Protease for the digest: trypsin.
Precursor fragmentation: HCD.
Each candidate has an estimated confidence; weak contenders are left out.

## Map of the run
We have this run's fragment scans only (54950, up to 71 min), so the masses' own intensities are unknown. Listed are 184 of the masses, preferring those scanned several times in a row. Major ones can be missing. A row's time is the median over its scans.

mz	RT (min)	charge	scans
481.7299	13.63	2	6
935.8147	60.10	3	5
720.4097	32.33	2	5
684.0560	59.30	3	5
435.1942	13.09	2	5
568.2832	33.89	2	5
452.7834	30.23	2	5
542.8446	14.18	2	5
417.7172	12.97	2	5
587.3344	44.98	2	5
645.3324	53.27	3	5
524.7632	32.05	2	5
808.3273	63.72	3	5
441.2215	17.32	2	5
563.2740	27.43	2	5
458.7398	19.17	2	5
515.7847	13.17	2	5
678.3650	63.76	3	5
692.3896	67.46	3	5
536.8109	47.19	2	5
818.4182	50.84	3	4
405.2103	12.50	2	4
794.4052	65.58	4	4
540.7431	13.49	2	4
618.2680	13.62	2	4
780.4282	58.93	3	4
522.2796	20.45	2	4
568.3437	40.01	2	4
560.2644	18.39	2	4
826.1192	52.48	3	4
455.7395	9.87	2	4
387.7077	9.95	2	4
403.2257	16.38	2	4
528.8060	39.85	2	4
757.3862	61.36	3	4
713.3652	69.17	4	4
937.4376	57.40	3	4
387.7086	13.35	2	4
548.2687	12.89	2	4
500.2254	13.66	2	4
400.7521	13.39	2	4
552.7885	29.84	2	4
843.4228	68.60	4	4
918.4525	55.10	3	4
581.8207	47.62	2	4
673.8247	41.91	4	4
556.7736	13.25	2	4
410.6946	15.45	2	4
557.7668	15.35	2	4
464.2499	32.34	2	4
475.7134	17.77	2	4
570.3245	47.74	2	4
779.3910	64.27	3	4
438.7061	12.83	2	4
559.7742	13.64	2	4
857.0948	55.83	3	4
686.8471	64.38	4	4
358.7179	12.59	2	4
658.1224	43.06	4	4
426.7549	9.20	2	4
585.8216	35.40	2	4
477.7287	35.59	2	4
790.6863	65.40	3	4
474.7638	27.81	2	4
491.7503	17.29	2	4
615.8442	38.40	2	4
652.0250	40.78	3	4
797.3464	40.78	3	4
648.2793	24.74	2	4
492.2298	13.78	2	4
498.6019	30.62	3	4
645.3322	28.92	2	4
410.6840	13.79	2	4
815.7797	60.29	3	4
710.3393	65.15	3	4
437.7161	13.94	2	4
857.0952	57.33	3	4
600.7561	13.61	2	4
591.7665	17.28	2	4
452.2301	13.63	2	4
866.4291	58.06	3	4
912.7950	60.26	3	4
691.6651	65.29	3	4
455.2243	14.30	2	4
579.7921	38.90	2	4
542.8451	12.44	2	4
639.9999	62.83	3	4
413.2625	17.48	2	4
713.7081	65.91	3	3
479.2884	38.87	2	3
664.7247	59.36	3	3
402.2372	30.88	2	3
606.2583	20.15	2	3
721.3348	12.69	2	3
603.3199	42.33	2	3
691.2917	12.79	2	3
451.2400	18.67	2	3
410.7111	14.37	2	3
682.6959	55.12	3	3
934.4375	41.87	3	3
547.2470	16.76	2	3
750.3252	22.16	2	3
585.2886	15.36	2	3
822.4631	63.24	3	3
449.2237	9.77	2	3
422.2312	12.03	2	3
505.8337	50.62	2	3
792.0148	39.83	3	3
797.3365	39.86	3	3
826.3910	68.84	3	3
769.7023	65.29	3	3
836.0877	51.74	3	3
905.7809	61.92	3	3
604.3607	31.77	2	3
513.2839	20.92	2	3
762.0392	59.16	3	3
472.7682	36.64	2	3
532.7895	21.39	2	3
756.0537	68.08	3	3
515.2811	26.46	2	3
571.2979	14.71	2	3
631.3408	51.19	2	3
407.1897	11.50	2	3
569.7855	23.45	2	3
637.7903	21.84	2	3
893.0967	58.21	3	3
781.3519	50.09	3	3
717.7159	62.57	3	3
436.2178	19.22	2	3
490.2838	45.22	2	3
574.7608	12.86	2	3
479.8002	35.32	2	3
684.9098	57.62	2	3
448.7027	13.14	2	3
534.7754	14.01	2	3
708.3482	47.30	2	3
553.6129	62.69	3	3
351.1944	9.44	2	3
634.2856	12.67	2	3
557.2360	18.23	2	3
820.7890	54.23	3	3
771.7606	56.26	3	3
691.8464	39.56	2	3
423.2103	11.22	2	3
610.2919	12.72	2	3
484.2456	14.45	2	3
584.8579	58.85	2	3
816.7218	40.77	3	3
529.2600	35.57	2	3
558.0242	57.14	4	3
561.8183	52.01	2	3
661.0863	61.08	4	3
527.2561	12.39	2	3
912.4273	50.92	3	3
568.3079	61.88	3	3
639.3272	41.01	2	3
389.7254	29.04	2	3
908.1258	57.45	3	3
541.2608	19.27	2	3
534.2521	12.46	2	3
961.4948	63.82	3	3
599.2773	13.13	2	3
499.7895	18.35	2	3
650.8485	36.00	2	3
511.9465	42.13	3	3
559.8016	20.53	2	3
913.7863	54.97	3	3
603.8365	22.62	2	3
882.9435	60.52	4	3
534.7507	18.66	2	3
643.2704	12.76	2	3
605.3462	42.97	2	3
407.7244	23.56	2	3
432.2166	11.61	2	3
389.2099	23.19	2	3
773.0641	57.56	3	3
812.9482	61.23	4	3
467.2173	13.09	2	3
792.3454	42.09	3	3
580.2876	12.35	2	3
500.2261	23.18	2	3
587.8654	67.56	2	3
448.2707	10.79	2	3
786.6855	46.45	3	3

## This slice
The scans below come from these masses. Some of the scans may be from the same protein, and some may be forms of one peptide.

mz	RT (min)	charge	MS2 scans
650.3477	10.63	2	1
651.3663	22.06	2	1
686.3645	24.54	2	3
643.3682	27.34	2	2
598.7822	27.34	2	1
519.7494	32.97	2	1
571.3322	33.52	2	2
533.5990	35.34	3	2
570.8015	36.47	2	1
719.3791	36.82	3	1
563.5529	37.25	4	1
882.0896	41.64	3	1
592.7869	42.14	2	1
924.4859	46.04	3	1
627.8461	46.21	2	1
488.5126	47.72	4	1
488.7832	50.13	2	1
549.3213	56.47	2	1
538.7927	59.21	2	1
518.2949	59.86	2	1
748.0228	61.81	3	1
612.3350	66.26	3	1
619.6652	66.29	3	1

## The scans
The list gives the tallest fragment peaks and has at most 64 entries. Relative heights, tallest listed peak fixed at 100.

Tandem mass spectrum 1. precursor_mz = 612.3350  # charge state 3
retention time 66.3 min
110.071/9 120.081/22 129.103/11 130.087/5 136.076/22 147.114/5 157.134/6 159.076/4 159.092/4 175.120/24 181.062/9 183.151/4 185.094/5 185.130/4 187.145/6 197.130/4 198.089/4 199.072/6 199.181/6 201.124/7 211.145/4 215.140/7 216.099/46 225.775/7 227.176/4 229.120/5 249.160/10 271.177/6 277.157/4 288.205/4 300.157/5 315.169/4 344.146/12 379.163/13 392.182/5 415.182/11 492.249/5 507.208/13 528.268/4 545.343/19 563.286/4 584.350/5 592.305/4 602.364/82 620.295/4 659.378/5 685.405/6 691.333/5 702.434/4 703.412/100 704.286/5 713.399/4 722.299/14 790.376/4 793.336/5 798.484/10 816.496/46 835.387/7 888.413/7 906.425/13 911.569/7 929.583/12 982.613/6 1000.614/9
First choice: SQYLDDIAILTGGTVIR
Est. probability: 99%
Peak identities:
y7+: 703.412
y6+: 602.364
y8+: 816.496
b2+: 216.099
y1+: 175.120
Imm-Y: 136.076
y5+: 545.343
b6+: 722.299
internal-YLDD: 507.208
b8+: 906.425
b3+: 379.163
internal-LDD: 344.146
y9+: 929.583
internal-DDIA: 415.182
y8-H2O+: 798.484
internal-YL-CO: 249.160
y10+: 1000.614
y9-H2O+: 911.569
b7+: 835.387
b8-H2O+: 888.413
internal-LT: 215.140
internal-TV: 201.124
internal-IL-CO: 199.181
b2-NH3+: 199.072
y7-H2O+: 685.405
internal-LT-CO: 187.145
internal-IA-CO: 157.134
y10-H2O+: 982.613
y2-NH3+: 271.177
y6-H2O+: 584.350
internal-DIA: 300.157
b4+: 492.249
internal-LD: 229.120
internal-YLD: 392.182
b6-H2O+: 704.286
internal-IL: 227.176
b2-H2O+: 198.089
y2+: 288.205
internal-IA: 185.130
internal-YL: 277.157
internal-LT-H2O: 197.130
internal-GGTV: 315.169
internal-TG: 159.076

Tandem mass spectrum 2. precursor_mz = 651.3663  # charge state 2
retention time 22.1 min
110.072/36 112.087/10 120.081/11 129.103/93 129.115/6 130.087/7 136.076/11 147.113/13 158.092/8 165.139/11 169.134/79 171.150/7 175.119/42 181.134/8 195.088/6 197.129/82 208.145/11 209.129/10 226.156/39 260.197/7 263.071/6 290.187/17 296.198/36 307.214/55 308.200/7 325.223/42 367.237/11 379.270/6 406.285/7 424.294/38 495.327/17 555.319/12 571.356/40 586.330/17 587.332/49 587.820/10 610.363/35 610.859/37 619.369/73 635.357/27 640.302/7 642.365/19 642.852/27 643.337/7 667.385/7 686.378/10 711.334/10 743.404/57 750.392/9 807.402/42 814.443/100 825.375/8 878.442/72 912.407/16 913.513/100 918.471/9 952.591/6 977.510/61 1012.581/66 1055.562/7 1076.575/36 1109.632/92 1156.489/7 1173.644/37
First choice: KPVVAGDTLVM[Oxidation]R
Est. probability: 99%
Peak identities:
y9-CH4SO+: 913.513
y8-CH4SO+: 814.443
y11-CH4SO+: 1109.632
p-CH4SO++: 619.369
y8+: 878.442
y10-CH4SO+: 1012.581
y9+: 977.510
y7-CH4SO+: 743.404
b3-H2O+: 307.214
y1+: 175.119
y7+: 807.402
b3+: 325.223
y5-CH4SO+: 571.356
b2+: 226.156
b4+: 424.294
y11+: 1173.644
internal-PVV: 296.198
y10+: 1076.575
y5+: 635.357
p-NH3++: 642.852
p-H2O++: 642.365
b5+: 495.327
b2-H2O+: 208.145
internal-PVVA: 367.237
b2-NH3+: 209.129
Imm-R-NH3: 112.087
y6+: 750.392
y1-NH3+: 158.092
b7+: 667.385
b4-H2O+: 406.285
b3-NH3+: 308.200
Imm-R: 129.115

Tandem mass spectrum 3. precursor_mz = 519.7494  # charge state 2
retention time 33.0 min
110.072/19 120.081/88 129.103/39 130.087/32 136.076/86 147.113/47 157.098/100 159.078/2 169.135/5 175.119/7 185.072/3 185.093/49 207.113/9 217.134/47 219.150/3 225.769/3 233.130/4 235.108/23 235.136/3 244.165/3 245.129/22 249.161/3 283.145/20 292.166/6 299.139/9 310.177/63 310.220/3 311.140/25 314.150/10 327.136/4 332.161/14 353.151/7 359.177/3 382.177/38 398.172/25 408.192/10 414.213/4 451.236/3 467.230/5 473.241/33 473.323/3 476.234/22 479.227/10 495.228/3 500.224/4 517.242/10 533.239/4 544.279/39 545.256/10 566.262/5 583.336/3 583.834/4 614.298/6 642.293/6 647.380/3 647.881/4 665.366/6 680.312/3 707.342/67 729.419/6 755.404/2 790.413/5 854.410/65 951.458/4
First choice: SPFYAYYK
Est. probability: 99%
Peak identities:
a2+: 157.098
Imm-F: 120.081
Imm-Y: 136.076
y5+: 707.342
y6+: 854.410
y2+: 310.177
b2+: 185.093
y1+: 147.113
internal-PF-CO: 217.134
y4+: 544.279
y1-H2O+: 129.103
internal-FYA: 382.177
y3+: 473.241
y1-NH3+: 130.087
internal-YAY: 398.172
internal-FY: 311.140
internal-YA: 235.108
y7++: 476.234
internal-PF: 245.129
internal-FY-CO: 283.145
b3+: 332.161
internal-PFYA: 479.227
internal-PFY: 408.192
b3-H2O+: 314.150
internal-YY-CO: 299.139
internal-YA-CO: 207.113
y2-H2O+: 292.166
internal-PFYAY: 642.293
b5+: 566.262
a4+: 467.230
y7+: 951.458
internal-YY: 327.136
b4+: 495.228

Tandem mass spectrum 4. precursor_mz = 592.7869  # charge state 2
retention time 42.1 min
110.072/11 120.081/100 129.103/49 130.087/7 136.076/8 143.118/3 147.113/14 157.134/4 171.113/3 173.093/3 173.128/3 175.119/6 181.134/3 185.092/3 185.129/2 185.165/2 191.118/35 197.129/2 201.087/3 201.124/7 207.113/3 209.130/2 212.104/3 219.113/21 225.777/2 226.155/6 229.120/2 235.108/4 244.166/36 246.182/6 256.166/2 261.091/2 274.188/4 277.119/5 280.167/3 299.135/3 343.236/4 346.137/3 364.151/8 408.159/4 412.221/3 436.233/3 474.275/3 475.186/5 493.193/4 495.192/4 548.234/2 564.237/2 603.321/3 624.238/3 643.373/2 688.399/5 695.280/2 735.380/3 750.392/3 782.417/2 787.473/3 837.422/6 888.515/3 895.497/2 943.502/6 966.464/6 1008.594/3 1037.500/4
First choice: FAESFEMVPK
Est. probability: 99%
Peak identities:
Imm-F: 120.081
y1-H2O+: 129.103
y2+: 244.166
a2+: 191.118
b2+: 219.113
y1+: 147.113
internal-ESF: 364.151
y1-NH3+: 130.087
y7+: 837.422
y2-H2O+: 226.155
y8+: 966.464
internal-FE: 277.119
internal-SFEM: 495.192
y9+: 1037.500
internal-ESFE: 493.193
y3+: 343.236
internal-SF: 235.108
internal-FEM: 408.159
internal-AE: 201.087
internal-SF-CO: 207.113
y4+: 474.275
internal-AE-CO: 173.093
y6+: 750.392
y5+: 603.321
internal-VP: 197.129
internal-EM: 261.091

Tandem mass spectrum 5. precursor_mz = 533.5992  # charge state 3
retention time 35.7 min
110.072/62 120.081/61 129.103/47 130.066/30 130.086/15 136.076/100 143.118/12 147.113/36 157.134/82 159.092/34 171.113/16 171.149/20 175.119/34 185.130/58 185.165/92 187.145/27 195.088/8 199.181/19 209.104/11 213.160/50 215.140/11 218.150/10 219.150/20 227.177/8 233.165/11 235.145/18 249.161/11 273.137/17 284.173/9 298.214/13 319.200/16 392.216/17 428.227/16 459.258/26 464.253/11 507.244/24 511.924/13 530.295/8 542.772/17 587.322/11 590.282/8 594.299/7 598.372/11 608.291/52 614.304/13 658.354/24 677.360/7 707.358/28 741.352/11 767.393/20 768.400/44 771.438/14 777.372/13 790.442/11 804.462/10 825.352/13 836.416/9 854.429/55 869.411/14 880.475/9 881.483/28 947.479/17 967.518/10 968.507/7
First choice: NWTIHGLYWGSHK
Est. probability: 99%
Peak identities:
Imm-Y: 136.076
Imm-H: 110.072
y1-H2O+: 129.103
y1+: 147.113
Imm-W: 159.092
a2+: 273.137
y9++: 542.772
y8+: 947.479
y4+: 428.227
y1-NH3+: 130.086
y6+: 777.372
y5+: 614.304
y2+: 284.173
Probable co-eluting peptide: ALLGEYVTAK (2+), giving b2+ 185.130, y2+ 218.150, b3+ 298.214, y3+ 319.200, y7+ 767.393, y8+ 880.475

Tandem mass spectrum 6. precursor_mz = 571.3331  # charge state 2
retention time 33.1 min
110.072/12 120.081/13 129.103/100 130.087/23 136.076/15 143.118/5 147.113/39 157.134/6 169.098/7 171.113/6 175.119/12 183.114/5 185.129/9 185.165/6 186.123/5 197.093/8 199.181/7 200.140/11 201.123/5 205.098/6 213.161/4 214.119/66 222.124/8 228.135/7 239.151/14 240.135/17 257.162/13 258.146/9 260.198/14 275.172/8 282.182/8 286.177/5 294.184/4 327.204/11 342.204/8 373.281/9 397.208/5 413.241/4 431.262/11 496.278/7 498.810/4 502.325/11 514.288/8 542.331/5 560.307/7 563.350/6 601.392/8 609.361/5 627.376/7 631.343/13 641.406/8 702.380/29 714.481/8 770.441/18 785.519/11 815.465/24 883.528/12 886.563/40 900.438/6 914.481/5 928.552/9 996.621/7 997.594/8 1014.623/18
First choice: VNILAAEGVQK
Est. probability: 99%
Peak identities:
y1-H2O+: 129.103
b2+: 214.119
y1+: 147.113
y7+: 702.380
y8+: 815.465
y1-NH3+: 130.087
y6+: 631.343
y2-H2O+: 257.162
b3+: 327.204
y4+: 431.262
y2-NH3+: 258.146
y9+: 928.552
y2+: 275.172
b2-NH3+: 197.093
y5+: 560.307
a2+: 186.123

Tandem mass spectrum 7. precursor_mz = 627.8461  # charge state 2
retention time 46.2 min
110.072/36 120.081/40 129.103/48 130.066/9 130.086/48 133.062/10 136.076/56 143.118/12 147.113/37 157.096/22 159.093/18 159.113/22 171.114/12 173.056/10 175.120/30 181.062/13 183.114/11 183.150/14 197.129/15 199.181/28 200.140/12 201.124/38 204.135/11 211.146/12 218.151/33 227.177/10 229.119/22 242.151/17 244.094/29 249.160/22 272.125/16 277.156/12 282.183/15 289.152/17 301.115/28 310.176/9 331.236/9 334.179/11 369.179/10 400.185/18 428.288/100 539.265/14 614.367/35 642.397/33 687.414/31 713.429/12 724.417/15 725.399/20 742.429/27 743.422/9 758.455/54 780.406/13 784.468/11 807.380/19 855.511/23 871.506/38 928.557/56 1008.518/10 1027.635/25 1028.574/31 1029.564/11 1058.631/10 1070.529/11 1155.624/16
First choice: VGDQIQWPLAK
Est. probability: 99%
Peak identities:
y4+: 428.288
a2+: 129.103
y1-NH3+: 130.086
y2-NH3+: 201.124
y1+: 147.113
y5+: 614.367
y2+: 218.151
internal-GDQ: 301.115
y6+: 742.429
y7+: 855.511
b2+: 157.096
y6-NH3+: 725.399
b4+: 400.185
Imm-W: 159.093
y10+: 1155.624
b3+: 272.125
internal-PLA: 282.183
y2-H2O+: 200.140
y3+: 331.236

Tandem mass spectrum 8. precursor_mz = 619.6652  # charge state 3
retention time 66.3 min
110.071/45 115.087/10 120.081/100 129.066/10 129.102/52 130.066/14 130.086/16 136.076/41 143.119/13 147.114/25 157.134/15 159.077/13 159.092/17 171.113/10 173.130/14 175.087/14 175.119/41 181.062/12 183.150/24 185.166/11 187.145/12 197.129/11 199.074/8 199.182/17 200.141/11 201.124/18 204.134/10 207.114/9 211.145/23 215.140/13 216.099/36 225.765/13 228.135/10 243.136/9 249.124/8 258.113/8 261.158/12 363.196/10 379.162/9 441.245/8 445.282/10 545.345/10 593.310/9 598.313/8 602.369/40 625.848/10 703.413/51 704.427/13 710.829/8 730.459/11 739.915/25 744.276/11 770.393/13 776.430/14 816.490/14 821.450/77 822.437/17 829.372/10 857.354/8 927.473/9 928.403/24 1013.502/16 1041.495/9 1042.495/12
Relative to scan 1, the neutral mass is about 21.99 Da heavier. The peaks in common include scan 1's b2+, b3+, y1+, y5+, y6+, y7+ and y8+. Moved by the same mass: scan 1's b6+ to 744.276, b8+ to 928.403.
First choice: SQYLDDIAILTGGTVIR with a sodium ion in place of a proton (+21.982 Da); the site is not settled
Est. probability: 90%
Peak identities:
y15++: 821.450
y7+: 703.413
y1+: 175.119
Imm-Y: 136.076
y6+: 602.369
b2+: 216.099
y14++: 739.915
b8+: 928.403
y8+: 816.490
b9+ iso1: 1042.495
b6+: 744.276
y12++: 625.848
a7+: 829.372
y5+: 545.345
b9+: 1041.495
b3+: 379.162
b7+: 857.354
b2-NH3+: 199.074

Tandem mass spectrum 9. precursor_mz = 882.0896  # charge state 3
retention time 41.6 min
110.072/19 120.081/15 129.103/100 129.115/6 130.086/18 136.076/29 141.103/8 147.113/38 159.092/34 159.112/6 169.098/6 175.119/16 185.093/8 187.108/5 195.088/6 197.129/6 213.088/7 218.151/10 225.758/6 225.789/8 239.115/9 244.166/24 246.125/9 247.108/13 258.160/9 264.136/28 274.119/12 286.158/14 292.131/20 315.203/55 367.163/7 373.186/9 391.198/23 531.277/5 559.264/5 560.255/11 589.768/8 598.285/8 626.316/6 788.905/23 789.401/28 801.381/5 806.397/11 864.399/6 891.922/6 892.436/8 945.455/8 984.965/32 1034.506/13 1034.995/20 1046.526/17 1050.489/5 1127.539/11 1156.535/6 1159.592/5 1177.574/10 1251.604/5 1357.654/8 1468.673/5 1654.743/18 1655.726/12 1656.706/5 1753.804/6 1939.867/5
First choice: QYVWVGEANSSTYTIREETDPAK
Est. probability: 99%
Peak identities:
y1-H2O+: 129.103
y3+: 315.203
y1+: 147.113
Imm-W: 159.092
y18++: 984.965
Imm-Y: 136.076
a2+: 264.136
b3+: 391.198
b2+: 292.131
y1-NH3+: 130.086
y19++: 1034.506
b2-H2O+: 274.119
y20++: 1127.539
b4-NH3+: 560.255
y2+: 218.151
b3-H2O+: 373.186
internal-DP-CO: 185.093
y8+: 945.455
internal-PA-CO: 141.103
internal-DP: 213.088
b20-H2O++: 1156.535
internal-PA: 169.098
y16++: 891.922
Imm-R: 129.115
y5+: 531.277
y10+: 1159.592
b4-H2O+: 559.264

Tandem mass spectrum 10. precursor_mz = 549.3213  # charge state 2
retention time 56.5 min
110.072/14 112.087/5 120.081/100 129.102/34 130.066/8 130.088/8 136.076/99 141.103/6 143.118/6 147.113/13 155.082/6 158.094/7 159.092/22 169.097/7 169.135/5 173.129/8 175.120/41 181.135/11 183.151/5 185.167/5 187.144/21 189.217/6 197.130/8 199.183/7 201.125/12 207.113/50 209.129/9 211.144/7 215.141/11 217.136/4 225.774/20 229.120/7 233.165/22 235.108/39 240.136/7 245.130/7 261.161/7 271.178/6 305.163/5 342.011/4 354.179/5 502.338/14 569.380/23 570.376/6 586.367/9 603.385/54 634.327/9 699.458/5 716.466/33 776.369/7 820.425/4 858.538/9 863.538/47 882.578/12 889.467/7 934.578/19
First choice: YAFLTTLLR
Est. probability: 99%
Peak identities:
Imm-F: 120.081
Imm-Y: 136.076
y5+: 603.385
a2+: 207.113
y7+: 863.538
y1+: 175.120
b2+: 235.108
y6+: 716.466
internal-FL-CO: 233.165
internal-LT-CO: 187.144
y8+: 934.578
y4+: 502.338
internal-LT: 215.141
internal-LT-H2O: 197.130
y1-NH3+: 158.094
internal-FL: 261.161
y2-NH3+: 271.178
Imm-R-NH3: 112.087
a3+: 354.179

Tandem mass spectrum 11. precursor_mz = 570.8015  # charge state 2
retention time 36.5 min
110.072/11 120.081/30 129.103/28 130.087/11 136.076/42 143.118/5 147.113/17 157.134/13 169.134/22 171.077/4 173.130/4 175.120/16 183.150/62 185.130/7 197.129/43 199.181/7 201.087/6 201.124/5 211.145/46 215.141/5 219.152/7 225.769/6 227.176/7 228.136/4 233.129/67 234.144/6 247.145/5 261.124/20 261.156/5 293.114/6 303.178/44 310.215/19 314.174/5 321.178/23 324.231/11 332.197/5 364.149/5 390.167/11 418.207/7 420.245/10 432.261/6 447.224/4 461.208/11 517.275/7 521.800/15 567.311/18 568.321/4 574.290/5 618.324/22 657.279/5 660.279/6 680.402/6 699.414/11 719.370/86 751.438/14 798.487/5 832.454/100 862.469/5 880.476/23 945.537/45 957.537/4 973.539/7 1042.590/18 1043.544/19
First choice: PYEAIFVSSK
Est. probability: 99%
Peak identities:
a2+: 233.129
Imm-Y: 136.076
Imm-F: 120.081
y1-H2O+: 129.103
y8+: 880.476
y3+: 321.178
b2+: 261.124
y9+: 1043.544
y5+: 567.311
y1+: 147.113
y7+: 751.438
b4+: 461.208
b3+: 390.167
y1-NH3+: 130.087
y4+: 420.245
y2+: 234.144
y6+: 680.402
internal-EAI: 314.174
b5+: 574.290
internal-AIF: 332.197
internal-YEA: 364.149
y8-H2O+: 862.469

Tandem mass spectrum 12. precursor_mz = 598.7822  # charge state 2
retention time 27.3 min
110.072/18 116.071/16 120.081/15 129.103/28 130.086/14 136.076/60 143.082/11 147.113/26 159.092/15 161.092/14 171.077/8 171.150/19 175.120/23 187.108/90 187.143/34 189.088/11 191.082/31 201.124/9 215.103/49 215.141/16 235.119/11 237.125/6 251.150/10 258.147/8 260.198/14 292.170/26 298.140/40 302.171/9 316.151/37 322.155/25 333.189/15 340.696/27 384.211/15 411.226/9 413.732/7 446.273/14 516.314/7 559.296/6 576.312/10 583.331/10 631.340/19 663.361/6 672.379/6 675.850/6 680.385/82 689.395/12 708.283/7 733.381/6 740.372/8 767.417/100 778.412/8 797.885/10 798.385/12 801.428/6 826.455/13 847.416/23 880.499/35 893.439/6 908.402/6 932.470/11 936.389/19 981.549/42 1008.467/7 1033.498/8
First choice: YWNDQETLK
Est. probability: 90%
Peak identities:
Imm-Y: 136.076
y1-H2O+: 129.103
y1+: 147.113
a2+: 322.155
y7+: 847.416
Imm-W: 159.092
y2+: 260.198
y1-NH3+: 130.086
y8+: 1033.498
y6+: 733.381

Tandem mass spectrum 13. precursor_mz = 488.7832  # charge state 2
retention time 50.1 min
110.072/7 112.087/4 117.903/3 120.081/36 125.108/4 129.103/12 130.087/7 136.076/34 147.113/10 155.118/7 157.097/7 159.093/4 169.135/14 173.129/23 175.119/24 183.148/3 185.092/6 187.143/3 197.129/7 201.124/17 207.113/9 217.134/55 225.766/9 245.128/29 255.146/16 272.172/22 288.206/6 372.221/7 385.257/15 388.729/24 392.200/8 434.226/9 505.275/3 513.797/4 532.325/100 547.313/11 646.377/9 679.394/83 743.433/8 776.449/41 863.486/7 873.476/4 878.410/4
First choice: LSPFFIPR
Est. probability: 99%
Peak identities:
y4+: 532.325
y5+: 679.394
internal-PF-CO: 217.134
y6+: 776.449
Imm-F: 120.081
internal-PF: 245.128
y6++: 388.729
y1+: 175.119
a2+: 173.129
y2+: 272.172
b2+: 201.124
y2-NH3+: 255.146
y3+: 385.257
internal-PFF: 392.200
y7+: 863.486
internal-SP-CO: 157.097
internal-SP: 185.092
Imm-R-NH3: 112.087

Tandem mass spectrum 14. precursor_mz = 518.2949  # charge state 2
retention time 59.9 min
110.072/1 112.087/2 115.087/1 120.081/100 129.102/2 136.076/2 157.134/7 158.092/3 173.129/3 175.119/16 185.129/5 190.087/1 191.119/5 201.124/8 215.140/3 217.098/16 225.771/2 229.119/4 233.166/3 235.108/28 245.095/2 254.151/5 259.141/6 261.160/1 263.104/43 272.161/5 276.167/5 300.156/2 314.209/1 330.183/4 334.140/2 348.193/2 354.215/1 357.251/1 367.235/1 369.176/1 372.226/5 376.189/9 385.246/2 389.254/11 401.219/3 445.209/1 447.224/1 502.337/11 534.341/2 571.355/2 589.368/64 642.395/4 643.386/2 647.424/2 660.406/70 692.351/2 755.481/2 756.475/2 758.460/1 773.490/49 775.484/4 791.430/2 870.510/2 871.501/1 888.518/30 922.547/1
First choice: FDLASILTR
Est. probability: 99%
Peak identities:
Imm-F: 120.081
y6+: 660.406
y5+: 589.368
y7+: 773.490
b2+: 263.104
y8+: 888.518
a2+: 235.108
y1+: 175.119
y3+: 389.254
y4+: 502.337
b3+: 376.189
internal-SI: 201.124
internal-LA-CO: 157.134
y2-NH3+: 259.141
y3-NH3+: 372.226
y2+: 276.167
internal-LA: 185.129
internal-LAS-H2O: 254.151
internal-LAS: 272.161
y6-H2O+: 642.395
internal-DL: 229.119
internal-SI-CO: 173.129
internal-LT: 215.140
y1-NH3+: 158.092
y7-H2O+: 755.481
internal-DLA: 300.156
internal-LASI: 385.246
Imm-R-NH3: 112.087
y5-H2O+: 571.355
y8-H2O+: 870.510
a3+: 348.193
b2-H2O+: 245.095
b4+: 447.224
internal-SIL: 314.209

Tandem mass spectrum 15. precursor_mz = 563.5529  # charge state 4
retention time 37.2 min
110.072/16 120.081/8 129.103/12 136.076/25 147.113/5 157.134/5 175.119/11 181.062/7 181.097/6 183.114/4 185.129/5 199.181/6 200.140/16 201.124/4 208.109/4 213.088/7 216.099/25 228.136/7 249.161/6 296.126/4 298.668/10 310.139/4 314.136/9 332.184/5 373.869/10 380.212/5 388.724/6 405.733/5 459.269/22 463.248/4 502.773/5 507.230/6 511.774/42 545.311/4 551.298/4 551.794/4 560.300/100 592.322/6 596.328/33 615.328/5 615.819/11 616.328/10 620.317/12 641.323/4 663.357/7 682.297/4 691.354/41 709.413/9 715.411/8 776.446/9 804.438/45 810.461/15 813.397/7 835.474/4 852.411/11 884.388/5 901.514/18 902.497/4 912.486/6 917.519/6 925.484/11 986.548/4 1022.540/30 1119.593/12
First choice: GGGPTHLAILSQPPDTIHGNLR
Est. probability: 99%
Peak identities:
y10++: 560.300
b9+: 804.438
y9++: 511.774
b8+: 691.354
y5+: 596.328
y9+: 1022.540
internal-SQ: 216.099
y4+: 459.269
Imm-H: 110.072
internal-NL-CO: 200.140
y7+: 810.461
b7+: 620.317
y10+: 1119.593
y8+: 925.484
y1+: 175.119
y11-NH3++: 615.819
y10+++: 373.869
y5++: 298.668
y6+: 709.413
internal-PDT: 314.136
a9+: 776.446
internal-PD: 213.088
a8+: 663.357
internal-NL: 228.136
b10+: 917.519
b6+: 507.230
a7+: 592.322
internal-LA-CO: 157.134
y7++: 405.733
internal-LA: 185.129
internal-LS: 201.124
y10-H2O++ iso1: 551.794
internal-PDT-H2O: 296.126
b11-H2O+: 986.548
y8++: 463.248
internal-LS-H2O: 183.114
internal-PPD: 310.139
y10-H2O++: 551.298

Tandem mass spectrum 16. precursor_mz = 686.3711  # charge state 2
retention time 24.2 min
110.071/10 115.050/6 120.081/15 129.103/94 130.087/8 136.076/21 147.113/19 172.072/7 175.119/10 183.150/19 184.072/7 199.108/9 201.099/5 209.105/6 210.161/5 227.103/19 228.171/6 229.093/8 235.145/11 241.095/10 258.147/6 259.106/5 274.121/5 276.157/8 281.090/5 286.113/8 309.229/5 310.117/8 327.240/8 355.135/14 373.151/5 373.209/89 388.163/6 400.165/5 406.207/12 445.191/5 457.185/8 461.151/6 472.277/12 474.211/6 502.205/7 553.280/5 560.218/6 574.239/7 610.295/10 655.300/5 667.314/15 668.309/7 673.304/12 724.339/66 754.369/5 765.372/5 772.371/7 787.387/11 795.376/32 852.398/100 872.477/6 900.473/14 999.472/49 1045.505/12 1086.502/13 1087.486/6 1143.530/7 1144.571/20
First choice: KVVTEDDIVPEK
Est. probability: 99%
Peak identities:
y1-H2O+: 129.103
y3+: 373.209
y10+: 1144.571
y1+: 147.113
b8+: 900.473
y9+: 1045.505
y4+: 472.277
b7+: 787.387
y1-NH3+: 130.087
b3+: 327.240
y2+: 276.157
b2+: 228.171
y2-H2O+: 258.147
internal-TEDD: 461.151
a8+: 872.477
b3-H2O+: 309.229
internal-VTED: 445.191
b2-H2O+: 210.161

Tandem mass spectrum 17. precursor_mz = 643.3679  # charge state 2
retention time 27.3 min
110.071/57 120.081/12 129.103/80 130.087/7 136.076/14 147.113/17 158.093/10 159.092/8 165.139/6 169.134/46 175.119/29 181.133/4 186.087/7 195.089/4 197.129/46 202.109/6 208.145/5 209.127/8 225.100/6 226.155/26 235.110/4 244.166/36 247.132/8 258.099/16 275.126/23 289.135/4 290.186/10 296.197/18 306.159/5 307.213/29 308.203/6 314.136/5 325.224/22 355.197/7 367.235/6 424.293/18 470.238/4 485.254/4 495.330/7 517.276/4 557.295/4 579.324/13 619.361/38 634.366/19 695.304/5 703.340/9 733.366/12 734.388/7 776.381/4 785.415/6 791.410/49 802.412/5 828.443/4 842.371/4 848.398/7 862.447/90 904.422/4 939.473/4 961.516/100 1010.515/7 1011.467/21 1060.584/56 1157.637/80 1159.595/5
Against scan 2, this peptide measures about 16.00 Da lighter. Shared peaks include scan 2's b2+, b3+, b4+, b5+ and y1+. Moved by the same mass: scan 2's y5+ to 619.361, y6+ to 734.388, y7+ to 791.410, y8+ to 862.447, y9+ to 961.516.
First choice: KPVVAGDTLVMR
Est. probability: 99%
Peak identities:
y9+: 961.516
y8+: 862.447
y11+: 1157.637
y10+: 1060.584
y7+: 791.410
internal-PV: 197.129
internal-PV-CO: 169.134
y5+: 619.361
b3-H2O+: 307.213
y1+: 175.119
b2+: 226.155
b3+: 325.224
p-H2O++: 634.366
internal-PVV: 296.197
b4+: 424.293
y11++: 579.324
y1-NH3+: 158.093
b2-NH3+: 209.127
b5+: 495.330
y6+: 734.388
internal-PVVA: 367.235
b2-H2O+: 208.145
y2+: 306.159
y2-NH3+: 289.135

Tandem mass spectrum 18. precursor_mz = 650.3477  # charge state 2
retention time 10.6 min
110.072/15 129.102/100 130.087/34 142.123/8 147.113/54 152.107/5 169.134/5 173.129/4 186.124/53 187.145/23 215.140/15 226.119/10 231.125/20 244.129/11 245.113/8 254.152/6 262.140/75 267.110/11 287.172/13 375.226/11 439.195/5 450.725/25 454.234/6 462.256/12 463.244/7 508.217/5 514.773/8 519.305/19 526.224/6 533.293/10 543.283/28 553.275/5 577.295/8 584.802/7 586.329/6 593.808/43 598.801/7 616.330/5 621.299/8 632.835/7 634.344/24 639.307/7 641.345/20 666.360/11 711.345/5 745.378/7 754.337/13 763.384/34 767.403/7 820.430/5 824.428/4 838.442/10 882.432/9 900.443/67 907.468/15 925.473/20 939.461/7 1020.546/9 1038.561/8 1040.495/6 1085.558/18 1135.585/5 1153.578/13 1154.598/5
First choice: LTGKHETASIDK
Est. probability: 99%
Peak identities:
y1-H2O+: 129.102
y2+: 262.140
y8+: 900.443
y1+: 147.113
internal-GK: 186.124
y11++: 593.808
y1-NH3+: 130.087
y7+: 763.384
y10++: 543.283
y8++: 450.725
y6+: 634.344
a2+: 187.145
p-H2O++: 641.345
b9+: 925.473
b5-H2O+: 519.305
y10+: 1085.558
Imm-H: 110.072
b9-H2O+: 907.468
b2+: 215.140
internal-TGK: 287.172
b11+: 1153.578
y4+: 462.256
internal-HE: 267.110
b6+: 666.360
y3+: 375.226
y2-H2O+: 244.129
b8+: 838.442
y5+: 533.293
b10-H2O+: 1020.546
y8-H2O+: 882.432
b11++: 577.295
y2-NH3+: 245.113
b10+: 1038.561
y9++: 514.773
b9++: 463.244
y7-H2O+: 745.378
b7+: 767.403
y11-H2O++: 584.802
b3-H2O+: 254.152
b9-H2O++: 454.234
b8-H2O+: 820.430
b11-H2O+: 1135.585
y6-H2O+: 616.330
internal-HETA: 439.195

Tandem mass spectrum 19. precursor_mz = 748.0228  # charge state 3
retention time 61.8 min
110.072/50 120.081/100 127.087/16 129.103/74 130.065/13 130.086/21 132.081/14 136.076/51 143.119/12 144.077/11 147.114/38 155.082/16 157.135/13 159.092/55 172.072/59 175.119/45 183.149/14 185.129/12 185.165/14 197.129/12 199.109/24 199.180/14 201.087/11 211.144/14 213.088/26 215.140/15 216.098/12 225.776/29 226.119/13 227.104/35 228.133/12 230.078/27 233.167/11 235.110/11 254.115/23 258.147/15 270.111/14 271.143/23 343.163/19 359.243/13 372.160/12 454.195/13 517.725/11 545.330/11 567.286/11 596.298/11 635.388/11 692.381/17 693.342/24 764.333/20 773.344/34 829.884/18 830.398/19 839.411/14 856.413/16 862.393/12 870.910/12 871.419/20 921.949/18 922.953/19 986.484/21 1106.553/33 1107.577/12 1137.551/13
First choice: NGVEALIPSDLQGLTEYEQK with a calcium ion in place of two protons (+37.947 Da) (unlocalised)
Est. probability: 40%
Peak identities:
y1-H2O+: 129.103
b2+: 172.072
Imm-Y: 136.076
y1+: 147.114
y13++: 773.344
b3-NH3+: 254.115
b3+: 271.143
y1-NH3+: 130.086
y17++: 986.484
y13-H2O++: 764.333
y16++: 921.949
y14++: 829.884
y2-NH3+: 258.147
b5-NH3+: 454.195
a2+: 144.077
y10-NH3++: 596.298
y4+: 567.286

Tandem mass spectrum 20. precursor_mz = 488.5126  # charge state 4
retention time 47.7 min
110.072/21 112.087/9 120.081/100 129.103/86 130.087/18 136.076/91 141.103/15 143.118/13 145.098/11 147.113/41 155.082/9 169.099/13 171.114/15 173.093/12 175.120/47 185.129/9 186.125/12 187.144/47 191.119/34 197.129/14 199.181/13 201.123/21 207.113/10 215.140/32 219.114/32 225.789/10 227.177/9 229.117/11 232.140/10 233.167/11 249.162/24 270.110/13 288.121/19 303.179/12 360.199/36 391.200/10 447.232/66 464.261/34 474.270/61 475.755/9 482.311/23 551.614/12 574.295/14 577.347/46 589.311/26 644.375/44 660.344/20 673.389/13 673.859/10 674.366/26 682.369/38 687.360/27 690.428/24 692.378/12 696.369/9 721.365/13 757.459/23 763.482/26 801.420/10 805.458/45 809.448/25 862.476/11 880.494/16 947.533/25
First choice: GKIDILVAGIGTGGTISGAGR plus a calcium ion in place of two protons (+37.947 Da), site not determined
Est. probability: 40%
Peak identities:
y5+: 447.232
y1+: 175.120
y4+: 360.199
b15-H2O++: 687.360
b6-H2O+: 660.344
b3-H2O++: 141.103
b2-NH3+: 169.099
b2+: 186.125
y3+: 303.179
y2+: 232.140
b15++: 696.369
Imm-R-NH3: 112.087

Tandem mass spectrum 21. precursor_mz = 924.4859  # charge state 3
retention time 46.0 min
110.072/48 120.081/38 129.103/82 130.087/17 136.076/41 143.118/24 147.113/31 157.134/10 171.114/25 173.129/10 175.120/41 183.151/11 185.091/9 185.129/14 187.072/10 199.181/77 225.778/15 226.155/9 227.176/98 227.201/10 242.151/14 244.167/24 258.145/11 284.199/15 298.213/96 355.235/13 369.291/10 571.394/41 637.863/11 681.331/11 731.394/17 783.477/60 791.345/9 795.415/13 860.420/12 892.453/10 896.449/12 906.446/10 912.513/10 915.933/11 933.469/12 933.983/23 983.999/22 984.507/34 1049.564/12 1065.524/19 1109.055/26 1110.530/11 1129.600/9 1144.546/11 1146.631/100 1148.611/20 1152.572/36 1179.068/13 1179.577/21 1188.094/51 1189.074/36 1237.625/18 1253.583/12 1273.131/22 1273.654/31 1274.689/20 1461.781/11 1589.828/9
First choice: LLAVASSYTFEEGEKPHEPDAIIVR
Est. probability: 90%
Peak identities:
y10+: 1146.631
b2+: 227.176
b3+: 298.213
a2+: 199.181
y7+: 783.477
y21++: 1188.094
Imm-H: 110.072
Imm-Y: 136.076
y1+: 175.120
y5+: 571.394
Imm-F: 120.081
y20++: 1152.572
y17++ iso1: 984.507
y19++: 1109.055
internal-AV: 171.114
internal-AV-CO: 143.118
y23++: 1273.131
y17++: 983.999
y21-NH3++: 1179.577
y18++: 1065.524
y22++: 1237.625
internal-LAV: 284.199
internal-LA: 185.129
internal-AVA: 242.151
internal-LAVA: 355.235
y21-H2O++: 1179.068
y14++: 795.415
y16++: 933.469
y9+: 1049.564
internal-EK: 258.145
y11++: 637.863
y8+: 912.513
internal-EG: 187.072
internal-LA-CO: 157.134
y14+: 1589.828
internal-KP: 226.155
y10-NH3+: 1129.600

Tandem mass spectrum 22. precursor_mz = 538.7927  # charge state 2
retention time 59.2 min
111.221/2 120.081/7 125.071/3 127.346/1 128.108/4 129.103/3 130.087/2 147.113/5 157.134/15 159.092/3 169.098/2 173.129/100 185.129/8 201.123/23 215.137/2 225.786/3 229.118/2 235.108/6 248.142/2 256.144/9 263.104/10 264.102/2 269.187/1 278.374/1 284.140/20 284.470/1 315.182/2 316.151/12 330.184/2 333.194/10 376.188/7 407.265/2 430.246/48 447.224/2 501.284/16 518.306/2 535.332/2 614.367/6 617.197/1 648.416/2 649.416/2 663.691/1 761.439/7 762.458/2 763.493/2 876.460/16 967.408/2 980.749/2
First choice: SLDFLAPWK
Est. probability: 99%
Peak identities:
a2+: 173.129
y3+: 430.246
b2+: 201.123
internal-PW: 284.140
y4+: 501.284
y7+: 876.460
internal-LA-CO: 157.134
b3+: 316.151
y2+: 333.194
internal-DF: 263.104
internal-PW-CO: 256.144
internal-LA: 185.129
internal-LDF: 376.188
Imm-F: 120.081
y6+: 761.439
y5+: 614.367
internal-DF-CO: 235.108
y1+: 147.113
y1-H2O+: 129.103
Imm-W: 159.092
y1-NH3+: 130.087
internal-AP: 169.098
internal-LD: 229.118
internal-DFLA: 447.224
y2-H2O+: 315.182

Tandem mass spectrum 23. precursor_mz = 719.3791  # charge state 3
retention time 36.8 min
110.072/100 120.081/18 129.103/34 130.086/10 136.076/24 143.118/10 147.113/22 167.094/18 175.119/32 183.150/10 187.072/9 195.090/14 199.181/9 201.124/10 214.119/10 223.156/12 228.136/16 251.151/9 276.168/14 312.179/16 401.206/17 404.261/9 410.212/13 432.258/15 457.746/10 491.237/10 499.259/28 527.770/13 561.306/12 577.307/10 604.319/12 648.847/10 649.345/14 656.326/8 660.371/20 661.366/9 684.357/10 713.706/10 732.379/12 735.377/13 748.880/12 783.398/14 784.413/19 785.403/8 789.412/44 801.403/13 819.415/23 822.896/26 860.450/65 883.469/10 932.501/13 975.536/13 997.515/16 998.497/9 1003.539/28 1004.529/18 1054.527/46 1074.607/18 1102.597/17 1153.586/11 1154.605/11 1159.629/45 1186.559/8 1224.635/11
First choice: RGYNIQSLAVGHAEVEGLSR
Est. probability: 99%
Peak identities:
Imm-H: 110.072
y8+: 860.450
y10+: 1054.527
b11+: 1159.629
y7+: 789.412
y1+: 175.119
b9+: 1003.539
y9++: 499.259
Imm-Y: 136.076
b7+: 819.415
y6+: 660.371
internal-GH-CO: 167.094
a10+: 1074.607
b7-H2O++: 401.206
b10+: 1102.597
internal-NI: 228.136
y9+: 997.515
y4+: 432.258
internal-GH: 195.090
b12++ iso1: 649.345
y10++: 527.770
a9+: 975.536
b8+: 932.501
b7-H2O+: 801.403
b7++: 410.212
b5+: 604.319
b14++: 748.880
y5+: 561.306
b6+: 732.379
y11+: 1153.586
y12+: 1224.635
b8-H2O++: 457.746
b4+: 491.237
b12++: 648.847
b13++: 684.357
internal-SL: 201.124
y11++: 577.307
p-NH3+++: 713.706
internal-EG: 187.072

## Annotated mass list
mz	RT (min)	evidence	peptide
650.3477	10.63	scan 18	LTGKHETASIDK
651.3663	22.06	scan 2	KPVVAGDTLVM[Oxidation]R
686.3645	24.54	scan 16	KVVTEDDIVPEK
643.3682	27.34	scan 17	KPVVAGDTLVMR
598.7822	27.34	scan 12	YWNDQETLK
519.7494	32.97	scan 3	SPFYAYYK
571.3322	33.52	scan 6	VNILAAEGVQK
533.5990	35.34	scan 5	NWTIHGLYWGSHK
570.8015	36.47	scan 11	PYEAIFVSSK
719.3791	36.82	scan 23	RGYNIQSLAVGHAEVEGLSR
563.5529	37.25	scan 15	GGGPTHLAILSQPPDTIHGNLR
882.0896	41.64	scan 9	QYVWVGEANSSTYTIREETDPAK
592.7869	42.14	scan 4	FAESFEMVPK
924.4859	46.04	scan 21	LLAVASSYTFEEGEKPHEPDAIIVR
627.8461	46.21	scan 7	VGDQIQWPLAK
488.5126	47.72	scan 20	GKIDILVAGIGTGGTISGAGR, carrying a calcium ion in place of two protons (+37.947 Da) at an undetermined site (only a guess)
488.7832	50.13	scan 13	LSPFFIPR
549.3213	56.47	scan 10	YAFLTTLLR
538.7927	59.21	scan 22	SLDFLAPWK
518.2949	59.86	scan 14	FDLASILTR
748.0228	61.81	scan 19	NGVEALIPSDLQGLTEYEQK + a calcium ion in place of two protons (+37.947 Da) (site open) (only a guess)
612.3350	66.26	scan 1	SQYLDDIAILTGGTVIR
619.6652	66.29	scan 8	SQYLDDIAILTGGTVIR with a sodium ion in place of a proton (+21.982 Da); the site is not settled